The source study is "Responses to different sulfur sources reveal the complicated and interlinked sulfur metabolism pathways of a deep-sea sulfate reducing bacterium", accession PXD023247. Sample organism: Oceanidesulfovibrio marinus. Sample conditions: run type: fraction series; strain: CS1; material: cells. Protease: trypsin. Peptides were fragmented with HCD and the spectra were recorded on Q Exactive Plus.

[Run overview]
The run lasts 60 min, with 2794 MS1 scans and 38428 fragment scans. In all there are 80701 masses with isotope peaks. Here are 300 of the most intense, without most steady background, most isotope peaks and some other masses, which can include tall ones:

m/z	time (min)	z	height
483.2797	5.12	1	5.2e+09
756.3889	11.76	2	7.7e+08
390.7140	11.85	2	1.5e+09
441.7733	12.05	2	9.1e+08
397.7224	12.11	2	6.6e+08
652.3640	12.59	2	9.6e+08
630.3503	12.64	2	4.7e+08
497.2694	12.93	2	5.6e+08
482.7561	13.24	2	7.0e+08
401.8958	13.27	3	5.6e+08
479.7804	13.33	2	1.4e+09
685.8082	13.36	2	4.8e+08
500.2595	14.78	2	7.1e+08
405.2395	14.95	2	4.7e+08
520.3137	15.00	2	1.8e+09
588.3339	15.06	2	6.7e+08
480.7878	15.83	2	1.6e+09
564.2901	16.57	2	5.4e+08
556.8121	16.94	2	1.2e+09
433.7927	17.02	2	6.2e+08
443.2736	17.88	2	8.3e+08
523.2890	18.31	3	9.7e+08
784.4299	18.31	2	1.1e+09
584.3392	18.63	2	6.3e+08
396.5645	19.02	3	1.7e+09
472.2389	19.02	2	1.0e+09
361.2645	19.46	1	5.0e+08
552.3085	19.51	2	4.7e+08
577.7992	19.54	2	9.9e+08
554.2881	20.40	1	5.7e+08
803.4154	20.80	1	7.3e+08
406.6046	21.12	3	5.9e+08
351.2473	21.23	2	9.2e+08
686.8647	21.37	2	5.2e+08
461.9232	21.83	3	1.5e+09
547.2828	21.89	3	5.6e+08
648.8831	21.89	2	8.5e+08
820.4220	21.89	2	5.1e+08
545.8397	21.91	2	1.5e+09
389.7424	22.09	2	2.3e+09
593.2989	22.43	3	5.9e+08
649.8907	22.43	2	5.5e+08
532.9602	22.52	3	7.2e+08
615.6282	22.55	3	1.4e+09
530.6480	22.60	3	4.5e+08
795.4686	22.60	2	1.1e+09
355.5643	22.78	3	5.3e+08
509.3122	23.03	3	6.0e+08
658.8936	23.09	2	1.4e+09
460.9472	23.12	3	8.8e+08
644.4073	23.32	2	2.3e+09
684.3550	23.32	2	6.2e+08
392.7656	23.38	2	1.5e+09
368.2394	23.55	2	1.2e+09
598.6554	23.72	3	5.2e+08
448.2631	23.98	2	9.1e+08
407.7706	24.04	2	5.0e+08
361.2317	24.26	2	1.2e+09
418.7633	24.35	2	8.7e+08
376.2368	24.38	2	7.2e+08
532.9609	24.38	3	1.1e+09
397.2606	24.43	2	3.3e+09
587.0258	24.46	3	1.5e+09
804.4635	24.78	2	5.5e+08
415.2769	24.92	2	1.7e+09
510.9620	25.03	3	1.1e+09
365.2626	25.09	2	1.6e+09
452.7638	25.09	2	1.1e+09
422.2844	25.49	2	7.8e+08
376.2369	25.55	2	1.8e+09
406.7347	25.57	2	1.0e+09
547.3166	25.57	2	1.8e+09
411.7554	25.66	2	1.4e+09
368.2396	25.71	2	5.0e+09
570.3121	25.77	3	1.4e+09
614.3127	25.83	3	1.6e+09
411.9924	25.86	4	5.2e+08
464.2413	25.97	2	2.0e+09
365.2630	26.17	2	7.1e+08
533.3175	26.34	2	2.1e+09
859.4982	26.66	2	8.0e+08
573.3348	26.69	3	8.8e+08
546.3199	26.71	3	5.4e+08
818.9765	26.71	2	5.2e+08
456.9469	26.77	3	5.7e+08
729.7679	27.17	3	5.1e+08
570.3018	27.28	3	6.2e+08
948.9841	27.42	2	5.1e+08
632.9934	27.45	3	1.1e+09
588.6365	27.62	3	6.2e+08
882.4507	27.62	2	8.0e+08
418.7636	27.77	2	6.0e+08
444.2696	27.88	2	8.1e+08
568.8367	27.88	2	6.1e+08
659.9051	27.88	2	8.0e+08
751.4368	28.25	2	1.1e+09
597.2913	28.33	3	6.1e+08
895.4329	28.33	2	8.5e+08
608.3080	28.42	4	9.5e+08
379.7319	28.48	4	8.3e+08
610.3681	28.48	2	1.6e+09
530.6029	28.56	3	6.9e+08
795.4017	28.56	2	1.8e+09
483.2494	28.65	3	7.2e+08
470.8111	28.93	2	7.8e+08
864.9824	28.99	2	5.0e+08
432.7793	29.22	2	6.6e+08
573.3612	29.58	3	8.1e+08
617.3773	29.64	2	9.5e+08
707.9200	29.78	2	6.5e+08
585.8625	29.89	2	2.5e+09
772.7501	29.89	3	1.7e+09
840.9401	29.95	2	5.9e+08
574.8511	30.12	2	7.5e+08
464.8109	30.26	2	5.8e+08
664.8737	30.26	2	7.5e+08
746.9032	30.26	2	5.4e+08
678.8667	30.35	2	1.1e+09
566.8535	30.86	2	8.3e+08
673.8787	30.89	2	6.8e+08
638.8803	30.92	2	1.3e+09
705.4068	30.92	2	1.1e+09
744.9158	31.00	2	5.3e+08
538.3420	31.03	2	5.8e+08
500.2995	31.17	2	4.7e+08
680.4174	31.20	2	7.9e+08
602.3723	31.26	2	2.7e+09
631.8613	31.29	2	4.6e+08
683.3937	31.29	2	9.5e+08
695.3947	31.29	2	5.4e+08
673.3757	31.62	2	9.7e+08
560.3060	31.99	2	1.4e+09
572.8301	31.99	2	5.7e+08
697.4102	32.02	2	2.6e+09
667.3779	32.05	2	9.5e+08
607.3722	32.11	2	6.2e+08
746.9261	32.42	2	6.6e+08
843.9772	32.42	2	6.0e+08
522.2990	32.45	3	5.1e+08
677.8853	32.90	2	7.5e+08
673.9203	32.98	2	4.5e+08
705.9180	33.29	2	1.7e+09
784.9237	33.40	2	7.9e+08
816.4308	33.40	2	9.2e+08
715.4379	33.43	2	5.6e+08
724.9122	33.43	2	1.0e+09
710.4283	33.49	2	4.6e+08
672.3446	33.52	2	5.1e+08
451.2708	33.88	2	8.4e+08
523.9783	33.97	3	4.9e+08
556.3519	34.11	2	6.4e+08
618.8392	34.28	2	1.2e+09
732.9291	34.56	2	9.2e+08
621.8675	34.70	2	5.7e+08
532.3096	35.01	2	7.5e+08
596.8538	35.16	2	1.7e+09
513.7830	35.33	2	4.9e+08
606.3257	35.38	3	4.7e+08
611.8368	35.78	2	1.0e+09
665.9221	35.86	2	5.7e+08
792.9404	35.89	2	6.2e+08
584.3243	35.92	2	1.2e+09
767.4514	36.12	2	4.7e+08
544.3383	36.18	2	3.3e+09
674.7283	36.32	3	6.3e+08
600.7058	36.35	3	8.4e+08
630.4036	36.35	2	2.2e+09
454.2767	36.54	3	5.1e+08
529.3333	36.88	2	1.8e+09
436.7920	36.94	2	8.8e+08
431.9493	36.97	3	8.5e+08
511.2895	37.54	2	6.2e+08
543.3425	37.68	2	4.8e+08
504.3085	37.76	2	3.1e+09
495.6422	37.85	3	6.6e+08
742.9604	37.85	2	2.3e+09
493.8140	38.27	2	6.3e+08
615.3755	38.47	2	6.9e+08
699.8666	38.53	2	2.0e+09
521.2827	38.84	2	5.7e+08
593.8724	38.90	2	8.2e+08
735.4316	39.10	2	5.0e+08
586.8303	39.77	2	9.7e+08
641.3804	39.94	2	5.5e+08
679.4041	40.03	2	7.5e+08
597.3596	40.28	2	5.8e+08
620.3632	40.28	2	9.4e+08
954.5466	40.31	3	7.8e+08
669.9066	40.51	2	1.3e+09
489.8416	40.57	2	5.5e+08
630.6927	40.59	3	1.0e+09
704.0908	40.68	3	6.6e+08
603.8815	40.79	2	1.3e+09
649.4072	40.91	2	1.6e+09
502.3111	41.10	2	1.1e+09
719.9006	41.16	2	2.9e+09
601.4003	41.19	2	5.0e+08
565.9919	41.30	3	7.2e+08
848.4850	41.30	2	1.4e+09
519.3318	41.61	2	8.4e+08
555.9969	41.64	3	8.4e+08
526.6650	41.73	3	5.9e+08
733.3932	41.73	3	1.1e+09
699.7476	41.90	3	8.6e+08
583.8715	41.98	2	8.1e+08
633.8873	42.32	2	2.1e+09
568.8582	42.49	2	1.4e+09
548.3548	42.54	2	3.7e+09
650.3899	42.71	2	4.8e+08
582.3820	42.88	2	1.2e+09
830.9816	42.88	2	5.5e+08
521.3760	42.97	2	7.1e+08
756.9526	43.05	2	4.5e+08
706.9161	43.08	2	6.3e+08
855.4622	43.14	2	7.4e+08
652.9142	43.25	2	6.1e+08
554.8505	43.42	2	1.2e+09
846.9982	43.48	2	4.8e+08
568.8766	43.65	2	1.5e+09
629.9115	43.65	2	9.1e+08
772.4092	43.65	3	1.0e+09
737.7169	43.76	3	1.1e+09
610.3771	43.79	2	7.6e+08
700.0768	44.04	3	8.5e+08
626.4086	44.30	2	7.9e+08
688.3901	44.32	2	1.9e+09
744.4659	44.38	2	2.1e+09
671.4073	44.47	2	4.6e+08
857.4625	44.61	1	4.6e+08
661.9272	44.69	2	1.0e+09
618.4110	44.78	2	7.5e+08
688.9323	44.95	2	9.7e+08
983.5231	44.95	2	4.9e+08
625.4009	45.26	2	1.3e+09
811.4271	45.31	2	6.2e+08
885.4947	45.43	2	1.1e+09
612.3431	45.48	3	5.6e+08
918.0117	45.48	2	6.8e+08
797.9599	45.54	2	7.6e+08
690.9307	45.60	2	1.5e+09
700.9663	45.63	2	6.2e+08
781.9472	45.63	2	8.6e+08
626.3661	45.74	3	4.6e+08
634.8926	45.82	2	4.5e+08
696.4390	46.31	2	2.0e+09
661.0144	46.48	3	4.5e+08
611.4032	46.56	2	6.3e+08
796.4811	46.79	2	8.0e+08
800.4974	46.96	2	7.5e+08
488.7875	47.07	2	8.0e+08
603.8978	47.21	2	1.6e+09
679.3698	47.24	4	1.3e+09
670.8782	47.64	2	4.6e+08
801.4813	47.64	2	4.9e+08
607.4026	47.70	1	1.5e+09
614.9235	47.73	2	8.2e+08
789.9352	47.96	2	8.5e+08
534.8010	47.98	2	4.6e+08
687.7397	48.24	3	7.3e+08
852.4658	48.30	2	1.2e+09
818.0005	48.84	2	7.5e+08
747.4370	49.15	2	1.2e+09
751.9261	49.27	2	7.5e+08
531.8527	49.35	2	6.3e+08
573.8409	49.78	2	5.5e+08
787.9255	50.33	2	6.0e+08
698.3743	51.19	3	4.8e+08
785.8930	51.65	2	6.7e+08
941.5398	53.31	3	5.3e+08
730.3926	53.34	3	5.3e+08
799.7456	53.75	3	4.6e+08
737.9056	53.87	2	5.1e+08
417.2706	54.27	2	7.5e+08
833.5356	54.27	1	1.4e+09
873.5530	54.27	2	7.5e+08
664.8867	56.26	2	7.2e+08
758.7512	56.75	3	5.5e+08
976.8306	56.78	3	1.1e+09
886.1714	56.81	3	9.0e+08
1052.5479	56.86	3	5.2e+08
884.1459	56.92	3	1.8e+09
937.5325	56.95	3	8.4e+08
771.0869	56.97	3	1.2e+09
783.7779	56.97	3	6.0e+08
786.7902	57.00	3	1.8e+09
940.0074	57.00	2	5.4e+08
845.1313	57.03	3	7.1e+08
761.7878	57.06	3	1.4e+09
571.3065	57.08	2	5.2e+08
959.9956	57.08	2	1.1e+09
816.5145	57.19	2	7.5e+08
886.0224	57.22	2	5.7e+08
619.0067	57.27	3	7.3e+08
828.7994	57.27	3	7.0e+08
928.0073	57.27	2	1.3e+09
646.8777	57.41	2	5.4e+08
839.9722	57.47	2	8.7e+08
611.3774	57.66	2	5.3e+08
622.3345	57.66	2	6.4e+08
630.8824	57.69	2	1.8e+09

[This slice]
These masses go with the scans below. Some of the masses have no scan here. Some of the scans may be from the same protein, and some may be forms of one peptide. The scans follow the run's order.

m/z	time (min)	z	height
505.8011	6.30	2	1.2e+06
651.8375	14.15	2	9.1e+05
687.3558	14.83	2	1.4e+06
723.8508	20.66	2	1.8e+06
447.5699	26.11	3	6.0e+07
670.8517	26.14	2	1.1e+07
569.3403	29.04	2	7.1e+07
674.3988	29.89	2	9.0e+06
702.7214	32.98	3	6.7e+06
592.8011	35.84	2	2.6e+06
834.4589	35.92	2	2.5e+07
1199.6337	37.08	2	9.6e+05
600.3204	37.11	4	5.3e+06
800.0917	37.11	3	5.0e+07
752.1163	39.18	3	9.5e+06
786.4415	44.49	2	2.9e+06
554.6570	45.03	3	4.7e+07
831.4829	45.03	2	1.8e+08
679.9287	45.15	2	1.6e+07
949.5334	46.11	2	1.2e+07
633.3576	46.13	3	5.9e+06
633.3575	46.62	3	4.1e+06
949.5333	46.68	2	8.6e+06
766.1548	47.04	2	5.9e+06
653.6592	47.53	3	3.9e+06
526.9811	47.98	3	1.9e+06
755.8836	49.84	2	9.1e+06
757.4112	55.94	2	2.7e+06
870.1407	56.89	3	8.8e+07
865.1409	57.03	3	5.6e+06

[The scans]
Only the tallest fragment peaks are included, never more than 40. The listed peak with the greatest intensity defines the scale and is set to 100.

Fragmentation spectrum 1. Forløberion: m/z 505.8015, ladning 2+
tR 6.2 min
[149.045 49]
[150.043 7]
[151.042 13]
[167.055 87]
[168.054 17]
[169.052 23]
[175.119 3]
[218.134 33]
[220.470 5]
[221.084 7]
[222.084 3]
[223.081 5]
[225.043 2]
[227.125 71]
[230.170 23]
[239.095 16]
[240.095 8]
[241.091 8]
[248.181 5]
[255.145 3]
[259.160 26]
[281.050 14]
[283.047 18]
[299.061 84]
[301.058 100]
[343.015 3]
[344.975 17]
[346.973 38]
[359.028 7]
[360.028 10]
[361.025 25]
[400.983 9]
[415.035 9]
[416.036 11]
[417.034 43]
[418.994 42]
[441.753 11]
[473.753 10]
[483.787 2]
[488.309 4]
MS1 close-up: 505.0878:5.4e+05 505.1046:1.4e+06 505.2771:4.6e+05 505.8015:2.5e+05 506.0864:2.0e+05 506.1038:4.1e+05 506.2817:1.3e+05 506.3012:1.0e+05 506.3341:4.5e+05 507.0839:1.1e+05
Likeliest peptide: (tmt)-THAVTPR, probability 0.60 or something unlisted, probability 0.40
Peaks accounted for:
| m/z | ion |
|---|---|
| 175.119 | y1 |
| 230.170 | cleaved tag |
| 255.145 | y2-NH3 |

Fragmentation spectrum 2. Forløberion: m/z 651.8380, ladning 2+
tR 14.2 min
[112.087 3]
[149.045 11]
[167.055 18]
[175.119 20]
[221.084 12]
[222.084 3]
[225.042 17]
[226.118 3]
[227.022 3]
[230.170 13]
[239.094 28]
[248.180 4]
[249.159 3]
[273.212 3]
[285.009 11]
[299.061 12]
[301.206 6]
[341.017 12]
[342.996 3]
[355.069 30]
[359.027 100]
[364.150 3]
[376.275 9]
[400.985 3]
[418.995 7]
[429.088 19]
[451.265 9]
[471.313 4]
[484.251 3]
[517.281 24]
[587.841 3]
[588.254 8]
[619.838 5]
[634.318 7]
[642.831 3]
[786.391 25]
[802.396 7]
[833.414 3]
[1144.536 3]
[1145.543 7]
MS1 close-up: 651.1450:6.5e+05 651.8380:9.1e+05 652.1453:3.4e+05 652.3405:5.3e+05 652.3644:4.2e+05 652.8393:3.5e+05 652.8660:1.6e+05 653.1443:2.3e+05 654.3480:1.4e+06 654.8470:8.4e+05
Likeliest peptide: (tmt)-ATDGPMPQTR, probability 0.65 or something unlisted, probability 0.35
Peaks accounted for:
| m/z | ion |
|---|---|
| 112.087 | immonium R-NH3 |
| 175.119 | y1 |
| 230.170 | cleaved tag |
| 273.212 | a1 |
| 301.206 | b1 |
| 484.251 | y4-NH3 |
| 517.281 | b3 |
| 642.831 | precursor-H2O++ |
| 786.391 | y7 |
| 802.396 | b6 |

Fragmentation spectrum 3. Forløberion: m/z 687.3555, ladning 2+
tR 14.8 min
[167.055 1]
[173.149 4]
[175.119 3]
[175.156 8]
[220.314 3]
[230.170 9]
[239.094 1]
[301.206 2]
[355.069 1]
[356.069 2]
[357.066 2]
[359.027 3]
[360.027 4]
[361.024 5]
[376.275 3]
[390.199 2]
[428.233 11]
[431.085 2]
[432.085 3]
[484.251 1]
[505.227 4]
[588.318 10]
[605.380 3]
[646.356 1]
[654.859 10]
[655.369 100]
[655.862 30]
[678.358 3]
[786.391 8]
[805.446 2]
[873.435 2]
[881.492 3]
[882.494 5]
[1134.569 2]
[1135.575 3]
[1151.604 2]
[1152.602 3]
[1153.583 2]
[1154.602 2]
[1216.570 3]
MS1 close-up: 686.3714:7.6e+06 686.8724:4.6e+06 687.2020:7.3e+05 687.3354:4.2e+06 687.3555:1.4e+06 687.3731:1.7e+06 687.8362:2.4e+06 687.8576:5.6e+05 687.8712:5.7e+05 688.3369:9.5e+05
Likeliest peptide: (tmt)-AATDGPMPQTR, probability 0.65 or something unlisted, probability 0.35
Peaks accounted for:
| m/z | ion |
|---|---|
| 175.119 | y1 |
| 230.170 | cleaved tag |
| 301.206 | b1 |
| 484.251 | y4-NH3 |
| 588.318 | b4 |
| 786.391 | y7 |
| 873.435 | b7 |

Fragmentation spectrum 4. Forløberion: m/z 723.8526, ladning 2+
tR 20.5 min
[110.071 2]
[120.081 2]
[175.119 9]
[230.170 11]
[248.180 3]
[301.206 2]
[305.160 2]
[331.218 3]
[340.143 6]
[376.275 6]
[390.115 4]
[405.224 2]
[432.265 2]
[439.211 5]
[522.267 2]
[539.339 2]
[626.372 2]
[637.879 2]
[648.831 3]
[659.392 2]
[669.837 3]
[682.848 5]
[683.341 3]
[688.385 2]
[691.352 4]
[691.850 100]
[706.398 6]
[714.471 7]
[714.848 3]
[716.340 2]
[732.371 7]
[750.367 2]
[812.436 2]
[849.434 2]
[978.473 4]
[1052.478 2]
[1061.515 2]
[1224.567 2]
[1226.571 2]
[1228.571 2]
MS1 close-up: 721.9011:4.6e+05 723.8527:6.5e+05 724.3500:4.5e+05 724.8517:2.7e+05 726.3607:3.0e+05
Likeliest peptide: (tmt)-TTC(cam)TGVEM(ox)FR, probability 0.90
Peaks accounted for:
| m/z | ion |
|---|---|
| 120.081 | immonium F |
| 175.119 | y1 |
| 230.170 | cleaved tag |
| 305.160 | y2-NH3 |
| 331.218 | b1 |
| 405.224 | y3-CH4SO |
| 432.265 | b2 |
| 691.850 | precursor-CH4SO++ |
| 714.848 | precursor-H2O++ |
| 750.367 | b5 |
| 849.434 | b6 |
| 978.473 | b7 |
| 1052.478 | y9-CH4SO |
| 1061.515 | b8-CH4SO |

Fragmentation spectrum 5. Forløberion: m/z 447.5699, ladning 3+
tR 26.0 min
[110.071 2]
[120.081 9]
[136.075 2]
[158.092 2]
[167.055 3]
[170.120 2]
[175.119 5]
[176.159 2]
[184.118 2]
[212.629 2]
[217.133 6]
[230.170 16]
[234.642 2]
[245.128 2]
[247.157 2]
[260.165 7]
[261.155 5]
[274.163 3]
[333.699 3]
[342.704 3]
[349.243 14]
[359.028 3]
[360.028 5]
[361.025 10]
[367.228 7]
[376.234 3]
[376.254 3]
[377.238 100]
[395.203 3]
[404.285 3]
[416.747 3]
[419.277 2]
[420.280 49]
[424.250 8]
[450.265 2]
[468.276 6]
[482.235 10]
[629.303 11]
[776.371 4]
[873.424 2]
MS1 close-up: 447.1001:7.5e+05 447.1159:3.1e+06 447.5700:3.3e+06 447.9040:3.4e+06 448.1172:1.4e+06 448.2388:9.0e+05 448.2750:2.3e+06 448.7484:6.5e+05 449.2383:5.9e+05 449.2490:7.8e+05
Likeliest peptide: (tmt)-HTPFFSGYR, probability 0.99
Peaks accounted for:
| m/z | ion |
|---|---|
| 110.071 | immonium H |
| 120.081 | immonium F |
| 136.075 | immonium Y |
| 158.092 | y1-NH3 |
| 175.119 | y1 |
| 184.118 | b1++ |
| 230.170 | cleaved tag |
| 234.642 | b2++ |
| 274.163 | b3-H2O++ |
| 367.228 | b1 |
| 395.203 | y3 |
| 450.265 | b2-H2O |
| 468.276 | b2 |
| 482.235 | y4 |
| 629.303 | y5 |
| 776.371 | y6 |
| 873.424 | y7 |

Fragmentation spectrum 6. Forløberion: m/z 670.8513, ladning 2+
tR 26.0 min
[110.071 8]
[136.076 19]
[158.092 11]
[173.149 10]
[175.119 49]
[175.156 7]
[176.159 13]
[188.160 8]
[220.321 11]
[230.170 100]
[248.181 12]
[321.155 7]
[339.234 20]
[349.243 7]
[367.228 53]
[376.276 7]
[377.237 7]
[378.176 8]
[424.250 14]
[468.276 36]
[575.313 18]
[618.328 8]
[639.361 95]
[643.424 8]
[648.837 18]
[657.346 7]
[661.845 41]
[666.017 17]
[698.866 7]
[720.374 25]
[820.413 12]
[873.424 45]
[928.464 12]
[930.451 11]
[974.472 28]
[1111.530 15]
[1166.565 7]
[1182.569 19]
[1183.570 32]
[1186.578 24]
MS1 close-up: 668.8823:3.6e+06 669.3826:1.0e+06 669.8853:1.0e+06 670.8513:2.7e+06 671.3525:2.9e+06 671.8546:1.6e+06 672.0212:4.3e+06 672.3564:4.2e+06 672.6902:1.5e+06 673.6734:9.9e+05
Same neutral mass as scan 5, in a different charge state and at about the same time. The peaks in common include scan 5's b1, b2, y1 and y7.
Likeliest peptide: (tmt)-HTPFFSGYR, probability 0.60 or something unlisted, probability 0.40
Peaks accounted for:
| m/z | ion |
|---|---|
| 110.071 | immonium H |
| 136.076 | immonium Y |
| 158.092 | y1-NH3 |
| 175.119 | y1 |
| 230.170 | cleaved tag |
| 321.155 | y2-NH3 |
| 339.234 | a1 |
| 367.228 | b1 |
| 378.176 | y3-NH3 |
| 468.276 | b2 |
| 661.845 | precursor-H2O++ |
| 873.424 | y7 |
| 974.472 | y8 |

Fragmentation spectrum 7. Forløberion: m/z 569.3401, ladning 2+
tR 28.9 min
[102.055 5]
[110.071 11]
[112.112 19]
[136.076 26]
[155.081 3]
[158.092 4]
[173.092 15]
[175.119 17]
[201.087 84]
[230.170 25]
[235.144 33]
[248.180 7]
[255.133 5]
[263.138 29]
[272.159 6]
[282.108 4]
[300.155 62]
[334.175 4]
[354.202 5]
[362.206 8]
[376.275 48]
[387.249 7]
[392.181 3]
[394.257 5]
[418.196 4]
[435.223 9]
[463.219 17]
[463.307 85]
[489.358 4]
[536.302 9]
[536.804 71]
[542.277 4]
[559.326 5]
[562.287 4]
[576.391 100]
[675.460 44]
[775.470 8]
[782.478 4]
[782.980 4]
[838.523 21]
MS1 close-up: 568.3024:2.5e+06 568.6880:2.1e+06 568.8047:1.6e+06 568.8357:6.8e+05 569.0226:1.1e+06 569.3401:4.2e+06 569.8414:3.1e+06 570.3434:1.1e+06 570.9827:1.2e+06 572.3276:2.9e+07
Likeliest peptide: AEVYVLSK(tmt), probability 0.99
Peaks accounted for:
| m/z | ion |
|---|---|
| 102.055 | immonium E |
| 136.076 | immonium Y |
| 173.092 | a2 |
| 201.087 | b2 |
| 230.170 | cleaved tag |
| 235.144 | internal VY-CO |
| 263.138 | internal VY |
| 272.159 | a3 |
| 300.155 | b3 |
| 362.206 | internal VYV |
| 376.275 | y1 |
| 392.181 | internal EVY |
| 435.223 | a4 |
| 463.219 | b4 |
| 463.307 | y2 |
| 562.287 | b5 |
| 576.391 | y3 |
| 675.460 | y4 |
| 838.523 | y5 |

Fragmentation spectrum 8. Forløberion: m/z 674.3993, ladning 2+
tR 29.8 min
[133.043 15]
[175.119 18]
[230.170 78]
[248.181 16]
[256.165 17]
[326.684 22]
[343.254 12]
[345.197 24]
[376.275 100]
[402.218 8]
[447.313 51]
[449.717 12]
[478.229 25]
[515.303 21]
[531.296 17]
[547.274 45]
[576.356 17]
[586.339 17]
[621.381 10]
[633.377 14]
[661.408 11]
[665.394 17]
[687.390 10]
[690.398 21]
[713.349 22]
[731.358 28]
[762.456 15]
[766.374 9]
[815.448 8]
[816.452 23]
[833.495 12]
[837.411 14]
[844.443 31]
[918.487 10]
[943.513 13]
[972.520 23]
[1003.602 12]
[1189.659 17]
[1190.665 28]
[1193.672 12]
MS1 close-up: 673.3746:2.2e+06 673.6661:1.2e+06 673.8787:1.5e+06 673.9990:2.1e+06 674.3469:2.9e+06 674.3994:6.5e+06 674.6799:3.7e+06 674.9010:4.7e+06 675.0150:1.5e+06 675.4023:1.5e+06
Likeliest peptide: (tmt)-DGLATGLDK(tmt), probability 0.99
Peaks accounted for:
| m/z | ion |
|---|---|
| 230.170 | cleaved tag |
| 345.197 | b1 |
| 376.275 | y1 |
| 402.218 | b2 |
| 515.303 | b3 |
| 586.339 | b4 |
| 661.408 | y4 |
| 665.394 | precursor-H2O++ |
| 687.390 | b5 |
| 762.456 | y5 |
| 833.495 | y6 |
| 972.520 | b8 |
| 1003.602 | y8 |
Further peaks fit a co-eluting peptide: (tmt)-MADPSIVC(cam)GGNGGEAK(tmt)/3 at m/z 674.35, with y2 447.313, b3 547.274, y3 576.356, y4 633.377, y5 690.398, b5 731.358, b6 844.443, y8 918.487, b7 943.513

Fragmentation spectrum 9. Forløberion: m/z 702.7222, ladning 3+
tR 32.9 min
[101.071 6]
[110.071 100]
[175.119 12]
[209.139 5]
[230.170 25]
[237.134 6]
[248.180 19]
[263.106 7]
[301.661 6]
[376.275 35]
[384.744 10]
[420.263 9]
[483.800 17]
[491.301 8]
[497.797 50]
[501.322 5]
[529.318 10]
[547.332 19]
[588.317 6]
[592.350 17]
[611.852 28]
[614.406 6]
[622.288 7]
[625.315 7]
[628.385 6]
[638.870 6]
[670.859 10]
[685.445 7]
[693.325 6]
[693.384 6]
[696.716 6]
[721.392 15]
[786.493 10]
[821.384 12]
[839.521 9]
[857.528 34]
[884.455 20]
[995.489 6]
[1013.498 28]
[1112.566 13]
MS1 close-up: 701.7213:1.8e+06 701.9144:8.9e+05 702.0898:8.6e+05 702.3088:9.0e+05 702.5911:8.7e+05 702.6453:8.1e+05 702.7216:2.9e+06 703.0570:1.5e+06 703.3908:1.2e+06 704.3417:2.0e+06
Likeliest peptide: (tmt)-GITIATAHVEYETDK(tmt), probability 0.99
Peaks accounted for:
| m/z | ion |
|---|---|
| 110.071 | immonium H |
| 209.139 | internal HV-CO |
| 230.170 | cleaved tag |
| 237.134 | internal HV |
| 376.275 | y1 |
| 491.301 | y2 |
| 497.797 | b8++ |
| 501.322 | b3 |
| 547.332 | b9++ |
| 592.350 | y3 |
| 611.852 | b10++ |
| 614.406 | b4 |
| 625.315 | y8++ |
| 685.445 | b5 |
| 693.384 | b11++ |
| 696.716 | precursor-H2O+++ |
| 721.392 | y4 |
| 786.493 | b6 |
| 839.521 | b7-H2O |
| 857.528 | b7 |
| 884.455 | y5 |
| 995.489 | y6-H2O |
| 1013.498 | y6 |
| 1112.566 | y7 |

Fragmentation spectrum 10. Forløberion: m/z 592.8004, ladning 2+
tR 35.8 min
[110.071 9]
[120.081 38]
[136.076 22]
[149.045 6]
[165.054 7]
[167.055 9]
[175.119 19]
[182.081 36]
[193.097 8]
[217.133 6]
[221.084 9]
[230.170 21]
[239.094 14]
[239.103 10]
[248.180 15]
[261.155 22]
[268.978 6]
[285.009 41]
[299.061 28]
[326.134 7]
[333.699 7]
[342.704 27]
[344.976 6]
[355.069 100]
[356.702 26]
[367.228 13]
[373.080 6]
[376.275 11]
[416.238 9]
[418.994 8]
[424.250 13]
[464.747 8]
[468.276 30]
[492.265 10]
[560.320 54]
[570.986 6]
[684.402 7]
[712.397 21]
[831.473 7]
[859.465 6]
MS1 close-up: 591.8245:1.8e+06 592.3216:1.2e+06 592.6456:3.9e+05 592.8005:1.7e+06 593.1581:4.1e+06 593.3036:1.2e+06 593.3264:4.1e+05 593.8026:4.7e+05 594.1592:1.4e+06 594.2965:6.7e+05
Relative to scan 5, this peptide measures about 156.10 Da lighter. Recurring here: scan 5's b1 and b2. Moved by the same mass: scan 5's y3 to 239.103 (y2 here), y4 to 326.134 (y3 here).
Likeliest peptide: (tmt)-HTPFFSGY, probability 0.99
Peaks accounted for:
| m/z | ion |
|---|---|
| 110.071 | immonium H |
| 120.081 | immonium F |
| 136.076 | immonium Y |
| 182.081 | y1 |
| 230.170 | cleaved tag |
| 239.103 | y2 |
| 326.134 | y3 |
| 356.702 | b4++ |
| 367.228 | b1 |
| 464.747 | b6-H2O++ |
| 468.276 | b2 |
| 684.402 | a4 |
| 712.397 | b4 |
| 831.473 | a5 |
| 859.465 | b5 |

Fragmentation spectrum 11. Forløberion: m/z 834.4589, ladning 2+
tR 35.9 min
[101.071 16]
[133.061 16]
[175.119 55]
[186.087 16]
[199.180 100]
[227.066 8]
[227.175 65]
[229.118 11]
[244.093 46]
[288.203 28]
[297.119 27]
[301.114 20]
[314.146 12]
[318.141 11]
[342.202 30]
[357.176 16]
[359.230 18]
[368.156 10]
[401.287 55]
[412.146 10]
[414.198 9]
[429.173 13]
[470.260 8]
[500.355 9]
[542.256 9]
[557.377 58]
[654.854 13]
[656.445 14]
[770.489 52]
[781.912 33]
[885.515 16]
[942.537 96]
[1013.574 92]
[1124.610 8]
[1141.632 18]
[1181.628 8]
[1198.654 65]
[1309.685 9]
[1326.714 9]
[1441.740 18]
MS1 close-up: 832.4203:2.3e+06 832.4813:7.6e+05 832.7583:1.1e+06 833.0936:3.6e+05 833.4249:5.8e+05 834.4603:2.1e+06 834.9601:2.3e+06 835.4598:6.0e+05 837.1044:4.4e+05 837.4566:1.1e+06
Likeliest peptide: ILDQGQAGDNVGVLLR, probability 0.99
Peaks accounted for:
| m/z | ion |
|---|---|
| 101.071 | immonium Q |
| 175.119 | y1 |
| 186.087 | internal QG |
| 199.180 | a2 |
| 227.175 | b2 |
| 229.118 | internal LD |
| 244.093 | internal DQ |
| 288.203 | y2 |
| 301.114 | internal DQG |
| 314.146 | internal QGQ |
| 342.202 | b3 |
| 357.176 | internal LDQ |
| 401.287 | y3 |
| 414.198 | internal LDQG |
| 429.173 | internal DQGQ |
| 470.260 | b4 |
| 500.355 | y4 |
| 557.377 | y5 |
| 654.854 | y13-H2O++ |
| 656.445 | y6 |
| 770.489 | y7 |
| 885.515 | y8 |
| 942.537 | y9 |
| 1013.574 | y10 |
| 1124.610 | y11-NH3 |
| 1141.632 | y11 |
| 1181.628 | y12-NH3 |
| 1198.654 | y12 |
| 1309.685 | y13-NH3 |
| 1326.714 | y13 |
| 1441.740 | y14 |

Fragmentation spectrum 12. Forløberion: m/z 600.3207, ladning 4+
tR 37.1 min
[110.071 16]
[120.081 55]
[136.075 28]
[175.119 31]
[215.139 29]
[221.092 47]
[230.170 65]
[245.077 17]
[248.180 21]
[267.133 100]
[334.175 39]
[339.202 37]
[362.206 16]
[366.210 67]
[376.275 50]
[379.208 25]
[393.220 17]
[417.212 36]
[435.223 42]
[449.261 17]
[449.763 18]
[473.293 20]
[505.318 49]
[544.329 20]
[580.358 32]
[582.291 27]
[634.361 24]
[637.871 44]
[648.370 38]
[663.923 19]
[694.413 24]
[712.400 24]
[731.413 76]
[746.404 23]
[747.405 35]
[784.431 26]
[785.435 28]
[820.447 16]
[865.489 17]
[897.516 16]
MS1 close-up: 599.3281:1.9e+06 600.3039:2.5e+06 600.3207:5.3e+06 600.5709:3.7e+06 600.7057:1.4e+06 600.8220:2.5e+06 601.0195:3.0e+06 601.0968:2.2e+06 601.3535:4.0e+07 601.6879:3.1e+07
Likeliest peptide: AGGSYIAFDEIDK(tmt)APEEK(tmt), probability 0.90
Peaks accounted for:
| m/z | ion |
|---|---|
| 120.081 | immonium F |
| 136.075 | immonium Y |
| 230.170 | cleaved tag |
| 366.210 | y4++ |
| 376.275 | y1 |
| 393.220 | y5-NH3++ |
| 435.223 | internal SYIA |
| 505.318 | y2 |
| 544.329 | internal DK(tmt)A |
| 580.358 | y6++ |
| 634.361 | y3 |
| 637.871 | y7++ |
| 694.413 | y8++ |
| 731.413 | y4 |

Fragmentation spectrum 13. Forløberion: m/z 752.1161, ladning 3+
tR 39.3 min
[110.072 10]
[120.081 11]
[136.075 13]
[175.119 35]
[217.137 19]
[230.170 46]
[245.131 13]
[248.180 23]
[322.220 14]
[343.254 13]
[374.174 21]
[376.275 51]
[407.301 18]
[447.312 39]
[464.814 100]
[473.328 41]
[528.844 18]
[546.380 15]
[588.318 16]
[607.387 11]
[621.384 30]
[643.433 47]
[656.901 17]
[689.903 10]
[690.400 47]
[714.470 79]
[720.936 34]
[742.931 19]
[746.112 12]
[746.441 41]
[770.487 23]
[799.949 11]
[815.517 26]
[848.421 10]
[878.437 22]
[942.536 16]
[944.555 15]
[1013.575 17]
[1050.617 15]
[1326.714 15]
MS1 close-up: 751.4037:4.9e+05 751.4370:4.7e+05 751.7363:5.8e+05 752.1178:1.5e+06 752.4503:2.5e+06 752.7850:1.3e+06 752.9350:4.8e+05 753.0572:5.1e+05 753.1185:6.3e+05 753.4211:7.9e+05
Compared with scan 11, this peptide measures about 586.42 Da heavier. The peaks in common include that scan's y1, y7, y9, y10 and y13.
Likeliest peptide: (tmt)-K(tmt)ILDQGQAGDNVGVLLR, probability 0.99
Peaks accounted for:
| m/z | ion |
|---|---|
| 175.119 | y1 |
| 230.170 | cleaved tag |
| 407.301 | b3++ |
| 464.814 | b4++ |
| 528.844 | b5++ |
| 621.384 | b7++ |
| 656.901 | b8++ |
| 742.931 | b10++ |
| 746.112 | precursor-H2O+++ |
| 746.441 | precursor-NH3+++ |
| 770.487 | y7 |
| 799.949 | b11++ |
| 942.536 | y9 |
| 1013.575 | y10 |
| 1326.714 | y13 |

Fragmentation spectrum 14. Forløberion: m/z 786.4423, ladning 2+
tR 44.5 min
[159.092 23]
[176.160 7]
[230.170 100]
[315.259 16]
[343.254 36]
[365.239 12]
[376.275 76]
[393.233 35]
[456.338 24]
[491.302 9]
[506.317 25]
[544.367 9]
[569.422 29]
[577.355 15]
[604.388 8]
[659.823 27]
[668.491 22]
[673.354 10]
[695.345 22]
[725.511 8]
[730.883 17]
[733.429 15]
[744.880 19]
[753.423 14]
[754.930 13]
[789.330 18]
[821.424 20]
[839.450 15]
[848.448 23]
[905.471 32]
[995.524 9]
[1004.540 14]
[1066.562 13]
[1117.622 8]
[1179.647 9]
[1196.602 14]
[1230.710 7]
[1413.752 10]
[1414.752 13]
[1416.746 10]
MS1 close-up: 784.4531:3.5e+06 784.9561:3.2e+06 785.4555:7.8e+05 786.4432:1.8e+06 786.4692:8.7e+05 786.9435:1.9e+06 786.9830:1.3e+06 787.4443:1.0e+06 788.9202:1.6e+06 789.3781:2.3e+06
Likeliest peptide: (tmt)-YIAFDEIDK(tmt), probability 0.99
Peaks accounted for:
| m/z | ion |
|---|---|
| 230.170 | cleaved tag |
| 365.239 | a1 |
| 376.275 | y1 |
| 393.233 | b1 |
| 491.302 | y2 |
| 506.317 | b2 |
| 577.355 | b3 |
| 604.388 | y3 |
| 733.429 | y4 |
| 839.450 | b5 |
| 848.448 | y5 |
| 995.524 | y6 |
| 1066.562 | y7 |
| 1179.647 | y8 |
| 1196.602 | b8 |

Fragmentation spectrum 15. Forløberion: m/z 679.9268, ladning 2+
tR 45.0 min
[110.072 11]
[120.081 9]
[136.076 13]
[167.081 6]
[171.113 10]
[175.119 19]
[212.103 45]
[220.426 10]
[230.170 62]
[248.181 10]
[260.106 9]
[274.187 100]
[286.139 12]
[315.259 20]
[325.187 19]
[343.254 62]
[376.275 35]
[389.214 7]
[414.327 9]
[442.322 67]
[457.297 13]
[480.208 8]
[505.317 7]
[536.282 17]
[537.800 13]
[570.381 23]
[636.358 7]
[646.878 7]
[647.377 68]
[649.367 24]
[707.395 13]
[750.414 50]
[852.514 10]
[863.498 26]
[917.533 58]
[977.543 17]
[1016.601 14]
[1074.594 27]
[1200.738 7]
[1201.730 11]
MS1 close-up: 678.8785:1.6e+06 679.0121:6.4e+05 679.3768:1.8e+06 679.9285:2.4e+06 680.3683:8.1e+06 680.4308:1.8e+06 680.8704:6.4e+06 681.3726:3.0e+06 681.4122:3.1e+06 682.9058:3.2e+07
Likeliest peptide: (tmt)-IVPIAMEK(tmt), probability 0.99
Peaks accounted for:
| m/z | ion |
|---|---|
| 230.170 | cleaved tag |
| 315.259 | a1 |
| 343.254 | b1 |
| 376.275 | y1 |
| 414.327 | a2 |
| 442.322 | b2 |
| 505.317 | y2 |
| 636.358 | y3 |
| 707.395 | y4 |
| 917.533 | y6 |
| 1016.601 | y7 |

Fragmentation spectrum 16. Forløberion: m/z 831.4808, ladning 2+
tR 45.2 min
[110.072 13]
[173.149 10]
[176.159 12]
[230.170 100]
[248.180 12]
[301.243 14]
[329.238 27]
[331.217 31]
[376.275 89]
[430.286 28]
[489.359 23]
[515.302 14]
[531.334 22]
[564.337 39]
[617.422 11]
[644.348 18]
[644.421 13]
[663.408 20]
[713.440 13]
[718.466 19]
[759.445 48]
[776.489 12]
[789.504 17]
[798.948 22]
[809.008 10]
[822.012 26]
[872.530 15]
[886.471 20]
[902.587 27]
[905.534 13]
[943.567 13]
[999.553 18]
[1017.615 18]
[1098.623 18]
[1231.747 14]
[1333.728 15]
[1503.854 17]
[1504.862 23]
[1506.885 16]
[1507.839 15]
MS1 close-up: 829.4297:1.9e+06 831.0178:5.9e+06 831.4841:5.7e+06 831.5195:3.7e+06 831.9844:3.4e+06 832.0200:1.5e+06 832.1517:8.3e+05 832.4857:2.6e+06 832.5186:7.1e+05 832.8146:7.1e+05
Likeliest peptide: (tmt)-VGEEIEIVGMK(tmt), probability 0.99
Peaks accounted for:
| m/z | ion |
|---|---|
| 230.170 | cleaved tag |
| 301.243 | a1 |
| 329.238 | b1 |
| 376.275 | y1 |
| 515.302 | b3 |
| 564.337 | y3 |
| 644.348 | b4 |
| 663.408 | y4 |
| 776.489 | y5 |
| 886.471 | b6 |
| 905.534 | y6 |
| 999.553 | b7 |
| 1098.623 | b8 |
| 1333.728 | y10 |

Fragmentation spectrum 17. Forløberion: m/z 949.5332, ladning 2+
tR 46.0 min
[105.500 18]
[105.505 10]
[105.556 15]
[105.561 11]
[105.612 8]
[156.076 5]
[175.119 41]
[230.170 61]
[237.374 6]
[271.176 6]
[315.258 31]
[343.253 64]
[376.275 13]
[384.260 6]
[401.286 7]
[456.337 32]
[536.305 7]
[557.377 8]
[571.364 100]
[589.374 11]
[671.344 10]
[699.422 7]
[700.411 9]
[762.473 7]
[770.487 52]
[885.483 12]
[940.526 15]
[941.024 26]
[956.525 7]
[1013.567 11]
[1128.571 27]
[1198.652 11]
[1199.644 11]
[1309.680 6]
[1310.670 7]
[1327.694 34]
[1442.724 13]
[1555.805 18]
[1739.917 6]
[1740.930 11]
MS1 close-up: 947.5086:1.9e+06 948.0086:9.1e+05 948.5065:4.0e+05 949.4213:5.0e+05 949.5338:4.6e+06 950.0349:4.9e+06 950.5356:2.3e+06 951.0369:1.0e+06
Relative to scan 11, the neutral mass is about 230.15 Da heavier. Recurring here: scan 11's y1, y3, y5, y7 and y10.
Likeliest peptide: (tmt)-ILDQGQ(deam)AGDNVGVLLR, probability 0.70 or (tmt)-ILDQ(deam)GQAGDNVGVLLR, probability 0.25
The site of the modification is ambiguous.
Peaks accounted for, assuming the first:
| m/z | ion |
|---|---|
| 175.119 | y1 |
| 230.170 | cleaved tag |
| 271.176 | y2-NH3 |
| 315.258 | a1 |
| 343.253 | b1 |
| 384.260 | y3-NH3 |
| 401.286 | y3 |
| 456.337 | b2 |
| 557.377 | y5 |
| 571.364 | b3 |
| 699.422 | b4 |
| 770.487 | y7 |
| 885.483 | b6 |
| 940.526 | precursor-H2O++ |
| 941.024 | precursor-NH3++ |
| 956.525 | b7 |
| 1013.567 | y10 |
| 1128.571 | b9 |
| 1199.644 | y12 |
| 1309.680 | y13-H2O |
| 1310.670 | y13-NH3 |
| 1327.694 | y13 |
| 1442.724 | y14 |
| 1555.805 | y15 |

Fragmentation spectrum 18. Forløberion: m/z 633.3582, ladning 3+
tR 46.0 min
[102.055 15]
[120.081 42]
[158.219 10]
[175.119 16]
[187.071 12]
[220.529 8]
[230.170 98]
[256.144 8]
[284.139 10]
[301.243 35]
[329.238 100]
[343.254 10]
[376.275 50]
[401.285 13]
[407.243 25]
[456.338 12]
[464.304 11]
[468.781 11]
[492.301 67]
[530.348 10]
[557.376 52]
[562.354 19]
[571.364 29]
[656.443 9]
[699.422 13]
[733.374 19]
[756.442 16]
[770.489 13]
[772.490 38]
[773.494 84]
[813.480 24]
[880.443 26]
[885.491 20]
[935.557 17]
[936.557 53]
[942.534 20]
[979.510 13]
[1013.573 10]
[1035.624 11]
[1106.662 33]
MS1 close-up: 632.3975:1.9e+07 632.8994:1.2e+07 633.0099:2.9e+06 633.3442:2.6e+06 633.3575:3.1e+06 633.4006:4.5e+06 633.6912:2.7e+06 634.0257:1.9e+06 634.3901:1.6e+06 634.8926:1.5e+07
Compared with scan 11, this peptide measures about 230.15 Da heavier. The peaks in common include scan 11's y1, y3, y5, y6, y7, y9 and y10.
Likeliest peptide: (tmt)-ILDQGQ(deam)AGDNVGVLLR, probability 0.99
Peaks accounted for:
| m/z | ion |
|---|---|
| 175.119 | y1 |
| 230.170 | cleaved tag |
| 343.254 | b1 |
| 401.285 | y3 |
| 456.338 | b2 |
| 557.376 | y5 |
| 571.364 | b3 |
| 656.443 | y6 |
| 699.422 | b4 |
| 756.442 | b5 |
| 770.489 | y7 |
| 885.491 | b6 |
| 942.534 | y9 |
| 1013.573 | y10 |

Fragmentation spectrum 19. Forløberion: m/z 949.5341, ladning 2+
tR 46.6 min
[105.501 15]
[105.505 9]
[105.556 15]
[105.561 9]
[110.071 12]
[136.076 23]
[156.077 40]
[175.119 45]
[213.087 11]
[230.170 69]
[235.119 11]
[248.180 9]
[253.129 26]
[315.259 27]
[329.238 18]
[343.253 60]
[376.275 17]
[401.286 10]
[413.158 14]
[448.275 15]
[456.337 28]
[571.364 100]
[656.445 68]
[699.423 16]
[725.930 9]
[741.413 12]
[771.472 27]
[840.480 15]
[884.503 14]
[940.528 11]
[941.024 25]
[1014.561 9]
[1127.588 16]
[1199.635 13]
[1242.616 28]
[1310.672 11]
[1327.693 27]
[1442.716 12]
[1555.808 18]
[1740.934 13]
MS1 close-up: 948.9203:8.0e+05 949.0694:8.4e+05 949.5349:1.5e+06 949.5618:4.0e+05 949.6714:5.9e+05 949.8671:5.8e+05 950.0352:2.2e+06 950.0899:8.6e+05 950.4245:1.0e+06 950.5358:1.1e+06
The same neutral mass as scan 18, at another charge. A modification may sit on another residue here, which would move the fragments between the two sites. The peaks in common include that scan's b1, b2, b3, b4, y1, y3 and y6.
Likeliest peptide: (tmt)-ILDQGQAGDN(deam)VGVLLR, probability 0.99
Peaks accounted for:
| m/z | ion |
|---|---|
| 175.119 | y1 |
| 230.170 | cleaved tag |
| 315.259 | a1 |
| 343.253 | b1 |
| 401.286 | y3 |
| 456.337 | b2 |
| 571.364 | b3 |
| 656.445 | y6 |
| 699.423 | b4 |
| 771.472 | y7 |
| 884.503 | b6 |
| 940.528 | precursor-H2O++ |
| 941.024 | precursor-NH3++ |
| 1014.561 | y10 |
| 1127.588 | b9 |
| 1199.635 | y12 |
| 1242.616 | b10 |
| 1310.672 | y13-NH3 |
| 1327.693 | y13 |
| 1442.716 | y14 |
| 1555.808 | y15 |

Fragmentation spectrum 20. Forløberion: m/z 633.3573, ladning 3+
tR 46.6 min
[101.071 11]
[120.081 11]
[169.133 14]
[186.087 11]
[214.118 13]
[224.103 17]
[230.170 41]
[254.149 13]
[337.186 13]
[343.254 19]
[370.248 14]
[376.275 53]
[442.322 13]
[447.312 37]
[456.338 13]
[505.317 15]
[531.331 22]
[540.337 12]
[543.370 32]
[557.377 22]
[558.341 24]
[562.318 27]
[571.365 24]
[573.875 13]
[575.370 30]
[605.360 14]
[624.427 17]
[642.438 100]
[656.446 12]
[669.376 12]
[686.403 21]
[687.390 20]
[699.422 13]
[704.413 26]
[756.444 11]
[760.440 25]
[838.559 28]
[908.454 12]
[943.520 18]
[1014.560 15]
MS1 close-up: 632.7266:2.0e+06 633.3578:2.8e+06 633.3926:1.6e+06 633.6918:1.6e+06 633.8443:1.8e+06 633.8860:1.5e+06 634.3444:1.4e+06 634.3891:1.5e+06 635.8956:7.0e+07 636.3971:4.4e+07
The same precursor as scan 18. A modification may sit on another residue here, which would move the fragments between the two sites. Recurring here: that scan's b1, b2, b3, b4, b5, y5 and y6.
Likeliest peptide: (tmt)-ILDQGQAGDN(deam)VGVLLR, probability 0.95
Peaks accounted for:
| m/z | ion |
|---|---|
| 101.071 | immonium Q |
| 230.170 | cleaved tag |
| 343.254 | b1 |
| 456.338 | b2 |
| 543.370 | a3 |
| 557.377 | y5 |
| 571.365 | b3 |
| 656.446 | y6 |
| 699.422 | b4 |
| 756.444 | b5 |
| 943.520 | y9 |
| 1014.560 | y10 |

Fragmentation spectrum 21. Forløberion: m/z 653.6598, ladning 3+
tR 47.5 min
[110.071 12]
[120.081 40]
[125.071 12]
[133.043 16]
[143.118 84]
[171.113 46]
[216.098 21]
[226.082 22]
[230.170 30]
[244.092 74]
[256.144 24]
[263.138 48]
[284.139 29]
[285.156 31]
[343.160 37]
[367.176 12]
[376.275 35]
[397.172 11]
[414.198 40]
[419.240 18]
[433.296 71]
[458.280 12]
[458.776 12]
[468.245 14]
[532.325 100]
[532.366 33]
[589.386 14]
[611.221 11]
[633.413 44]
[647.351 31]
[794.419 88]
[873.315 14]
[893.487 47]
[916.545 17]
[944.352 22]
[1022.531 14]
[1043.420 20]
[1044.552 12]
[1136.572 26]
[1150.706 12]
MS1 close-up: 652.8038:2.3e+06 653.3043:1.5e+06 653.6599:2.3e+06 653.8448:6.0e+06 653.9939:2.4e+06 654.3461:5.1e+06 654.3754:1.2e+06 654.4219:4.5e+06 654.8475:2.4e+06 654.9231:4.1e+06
Likeliest peptide: HGDWDFDAVPWTVGK(tmt), probability 0.99
Peaks accounted for:
| m/z | ion |
|---|---|
| 110.071 | immonium H |
| 120.081 | immonium F |
| 230.170 | cleaved tag |
| 376.275 | y1 |
| 433.296 | y2 |
| 458.776 | y6++ |
| 532.366 | y3 |
| 611.221 | b5 |
| 633.413 | y4 |
| 873.315 | b7 |
| 916.545 | y6 |
| 944.352 | b8 |
| 1043.420 | b9 |

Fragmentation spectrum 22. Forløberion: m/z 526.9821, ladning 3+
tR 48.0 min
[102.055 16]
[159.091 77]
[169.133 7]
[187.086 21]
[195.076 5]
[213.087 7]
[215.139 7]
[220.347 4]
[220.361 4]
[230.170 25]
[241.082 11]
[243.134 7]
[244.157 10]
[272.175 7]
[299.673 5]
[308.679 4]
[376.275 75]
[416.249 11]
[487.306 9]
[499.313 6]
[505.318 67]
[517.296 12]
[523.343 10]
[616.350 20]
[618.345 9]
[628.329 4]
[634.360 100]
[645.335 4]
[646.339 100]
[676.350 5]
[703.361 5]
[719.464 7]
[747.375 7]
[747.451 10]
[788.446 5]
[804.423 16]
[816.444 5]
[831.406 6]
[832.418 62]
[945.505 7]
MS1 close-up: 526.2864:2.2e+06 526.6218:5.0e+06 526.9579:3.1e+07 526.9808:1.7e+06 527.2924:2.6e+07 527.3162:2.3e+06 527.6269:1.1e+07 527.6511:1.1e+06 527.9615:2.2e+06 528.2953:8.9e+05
Likeliest peptide: (tmt)-YPADAIPVFK(tmt), probability 0.85 or something unlisted, probability 0.15
Peaks accounted for:
| m/z | ion |
|---|---|
| 230.170 | cleaved tag |
| 376.275 | y1 |
| 523.343 | y2 |
| 676.350 | b4 |
| 719.464 | y4 |

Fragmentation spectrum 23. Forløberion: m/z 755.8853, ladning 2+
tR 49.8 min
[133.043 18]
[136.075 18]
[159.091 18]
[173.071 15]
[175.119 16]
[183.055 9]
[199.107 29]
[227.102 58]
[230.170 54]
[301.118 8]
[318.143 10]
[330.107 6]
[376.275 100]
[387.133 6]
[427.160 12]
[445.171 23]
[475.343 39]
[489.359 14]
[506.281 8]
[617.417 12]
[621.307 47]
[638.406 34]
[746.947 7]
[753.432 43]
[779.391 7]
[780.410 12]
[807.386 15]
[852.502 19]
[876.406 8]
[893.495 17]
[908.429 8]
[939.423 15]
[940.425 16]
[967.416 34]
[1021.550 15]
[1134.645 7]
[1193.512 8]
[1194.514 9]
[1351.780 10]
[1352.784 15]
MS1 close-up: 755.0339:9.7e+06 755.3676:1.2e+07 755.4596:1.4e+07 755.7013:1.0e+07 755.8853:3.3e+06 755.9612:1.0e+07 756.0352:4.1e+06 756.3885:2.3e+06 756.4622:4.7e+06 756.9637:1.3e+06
Likeliest peptide: (tmt)-AAMFEEIWER, probability 0.90
Peaks accounted for:
| m/z | ion |
|---|---|
| 159.091 | immonium W |
| 175.119 | y1 |
| 230.170 | cleaved tag |
| 779.391 | b5 |
| 908.429 | b6 |
| 1193.512 | y9-NH3 |
| 1194.514 | y9-NH3 isotope |

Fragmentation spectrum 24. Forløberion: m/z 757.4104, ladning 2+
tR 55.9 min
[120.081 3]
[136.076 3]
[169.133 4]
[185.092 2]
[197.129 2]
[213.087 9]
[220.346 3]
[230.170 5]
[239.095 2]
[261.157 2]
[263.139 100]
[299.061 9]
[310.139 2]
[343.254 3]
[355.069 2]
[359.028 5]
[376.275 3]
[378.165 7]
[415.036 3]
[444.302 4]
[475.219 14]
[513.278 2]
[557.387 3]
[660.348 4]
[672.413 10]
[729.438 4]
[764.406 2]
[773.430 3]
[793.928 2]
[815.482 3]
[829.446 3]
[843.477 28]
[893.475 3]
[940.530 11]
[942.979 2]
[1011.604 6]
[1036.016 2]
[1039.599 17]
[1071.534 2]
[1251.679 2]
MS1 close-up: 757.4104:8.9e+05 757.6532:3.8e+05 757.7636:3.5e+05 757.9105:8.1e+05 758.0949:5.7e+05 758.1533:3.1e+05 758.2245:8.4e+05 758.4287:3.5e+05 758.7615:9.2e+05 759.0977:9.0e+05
Likeliest peptide: (tmt)-LTIDGNPVPDPF, probability 0.99
Peaks accounted for:
| m/z | ion |
|---|---|
| 120.081 | immonium F |
| 169.133 | internal PV-CO |
| 185.092 | internal PD-CO |
| 197.129 | internal PV |
| 213.087 | internal PD |
| 230.170 | cleaved tag |
| 263.139 | y2 |
| 310.139 | internal PDP |
| 343.254 | b1 |
| 378.165 | y3 |
| 444.302 | b2 |
| 475.219 | y4 |
| 557.387 | b3 |
| 672.413 | b4 |
| 729.438 | b5 |
| 815.482 | a6 |
| 843.477 | b6 |
| 940.530 | b7 |
| 1011.604 | a8 |
| 1039.599 | b8 |
| 1251.679 | b10 |

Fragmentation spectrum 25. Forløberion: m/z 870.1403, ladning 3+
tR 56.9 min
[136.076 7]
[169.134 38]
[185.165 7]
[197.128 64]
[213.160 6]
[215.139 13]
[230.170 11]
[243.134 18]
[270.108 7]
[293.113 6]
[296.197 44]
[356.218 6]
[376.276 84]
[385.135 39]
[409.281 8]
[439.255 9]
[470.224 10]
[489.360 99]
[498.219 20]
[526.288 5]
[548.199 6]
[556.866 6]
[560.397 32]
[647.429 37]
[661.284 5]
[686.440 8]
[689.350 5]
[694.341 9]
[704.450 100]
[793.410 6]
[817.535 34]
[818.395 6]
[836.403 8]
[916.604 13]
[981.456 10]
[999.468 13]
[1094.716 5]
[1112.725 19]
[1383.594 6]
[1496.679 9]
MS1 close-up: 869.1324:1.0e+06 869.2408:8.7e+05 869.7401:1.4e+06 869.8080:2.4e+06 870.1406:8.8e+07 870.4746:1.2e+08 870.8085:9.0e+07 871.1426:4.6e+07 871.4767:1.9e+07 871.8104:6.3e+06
Likeliest peptide: ELLTSYEYPGDDIPVVLGSALK(tmt), probability 0.99
Peaks accounted for:
| m/z | ion |
|---|---|
| 136.076 | immonium Y |
| 169.134 | internal PV-CO |
| 185.165 | internal VL-CO |
| 197.128 | internal PV |
| 213.160 | internal VL |
| 215.139 | a2 |
| 230.170 | cleaved tag |
| 243.134 | b2 |
| 270.108 | internal PGD |
| 293.113 | internal YE |
| 296.197 | internal PVV |
| 356.218 | b3 |
| 376.276 | y1 |
| 385.135 | internal PGDD |
| 409.281 | internal IPVV |
| 439.255 | b4-H2O |
| 489.360 | y2 |
| 498.219 | internal PGDDI |
| 526.288 | b5-H2O |
| 556.866 | y9++ |
| 560.397 | y3 |
| 647.429 | y4 |
| 686.440 | y5-H2O |
| 689.350 | b6-H2O |
| 704.450 | y5 |
| 817.535 | y6 |
| 818.395 | b7-H2O |
| 836.403 | b7 |
| 916.604 | y7 |
| 981.456 | b8-H2O |
| 999.468 | b8 |
| 1094.716 | y9-H2O |
| 1112.725 | y9 |
| 1383.594 | b12 |
| 1496.679 | b13 |

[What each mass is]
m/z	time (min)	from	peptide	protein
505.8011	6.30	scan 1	(tmt)-THAVTPR (uncertain)	Hydroxylamine oxidase (A0ABX6NC93), if the peptide is right
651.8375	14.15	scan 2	(tmt)-ATDGPMPQTR (uncertain)	tuf, if the peptide is right
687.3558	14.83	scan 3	(tmt)-AATDGPMPQTR (uncertain)	tuf, if the peptide is right
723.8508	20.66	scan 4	(tmt)-TTC(cam)TGVEM(ox)FR	tuf
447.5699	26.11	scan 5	(tmt)-HTPFFSGYR	tuf
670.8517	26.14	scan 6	(tmt)-HTPFFSGYR (uncertain)	tuf, if the peptide is right
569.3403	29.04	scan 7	AEVYVLSK(tmt)	tuf
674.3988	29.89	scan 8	(tmt)-DGLATGLDK(tmt)	Hydroxylamine oxidase (A0ABX6NC93)
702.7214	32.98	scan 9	(tmt)-GITIATAHVEYETDK(tmt)	tuf
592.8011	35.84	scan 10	(tmt)-HTPFFSGY	tuf
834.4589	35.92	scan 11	ILDQGQAGDNVGVLLR	tuf
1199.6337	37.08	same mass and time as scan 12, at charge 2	AGGSYIAFDEIDK(tmt)APEEK(tmt)	tuf
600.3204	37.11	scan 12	AGGSYIAFDEIDK(tmt)APEEK(tmt)	tuf
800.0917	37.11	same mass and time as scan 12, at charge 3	AGGSYIAFDEIDK(tmt)APEEK(tmt)	tuf
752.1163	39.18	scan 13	(tmt)-K(tmt)ILDQGQAGDNVGVLLR	tuf
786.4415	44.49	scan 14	(tmt)-YIAFDEIDK(tmt)	tuf
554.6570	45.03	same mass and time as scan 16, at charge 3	(tmt)-VGEEIEIVGMK(tmt)	tuf
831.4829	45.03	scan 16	(tmt)-VGEEIEIVGMK(tmt)	tuf
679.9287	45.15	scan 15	(tmt)-IVPIAMEK(tmt)	tuf
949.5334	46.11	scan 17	(tmt)-ILDQGQ(deam)AGDNVGVLLR (site uncertain)	tuf
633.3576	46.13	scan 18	(tmt)-ILDQGQ(deam)AGDNVGVLLR	tuf
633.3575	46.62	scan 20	(tmt)-ILDQGQAGDN(deam)VGVLLR	tuf
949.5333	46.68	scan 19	(tmt)-ILDQGQAGDN(deam)VGVLLR	tuf
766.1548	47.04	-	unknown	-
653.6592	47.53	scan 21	HGDWDFDAVPWTVGK(tmt)	Hydroxylamine oxidase (A0ABX6NC93)
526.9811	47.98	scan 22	(tmt)-YPADAIPVFK(tmt)	MerR family transcriptional regulator (A0A6P1ZQL0)
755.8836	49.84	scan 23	(tmt)-AAMFEEIWER	MerR family transcriptional regulator (A0A6P1ZQL0)
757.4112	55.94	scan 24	(tmt)-LTIDGNPVPDPF	MerR family transcriptional regulator (A0A6P1ZQL0)
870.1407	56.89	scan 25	ELLTSYEYPGDDIPVVLGSALK(tmt)	tuf
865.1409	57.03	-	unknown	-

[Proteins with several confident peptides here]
- Scans 4, 5, 7, 9, 10, 11, 12, 13, 14, 15, 16, 17, 18, 19, 20 and 25: 12 peptides of Elongation factor Tu (tuf, A0ABX6NCX7). These scans cover residues 40-57, 60-74, 156-177, 242-252, 257-283, 310-317, 323-331 and 367-374 of its 397 residues. Scans 2, 3 and 6 may belong here too.
- Scans 8 and 21: 2 peptides of Hydroxylamine oxidase (E8L03_02115, A0ABX6NC93). These scans cover residues 288-302 and 436-444 of its 513 residues. Scan 1 may belong here too.
- Scans 22, 23 and 24: 3 peptides of MerR family transcriptional regulator (DQK91_02310, A0A6P1ZQL0). These scans cover residues 47-56, 159-168 and 280-291 of its 305 residues.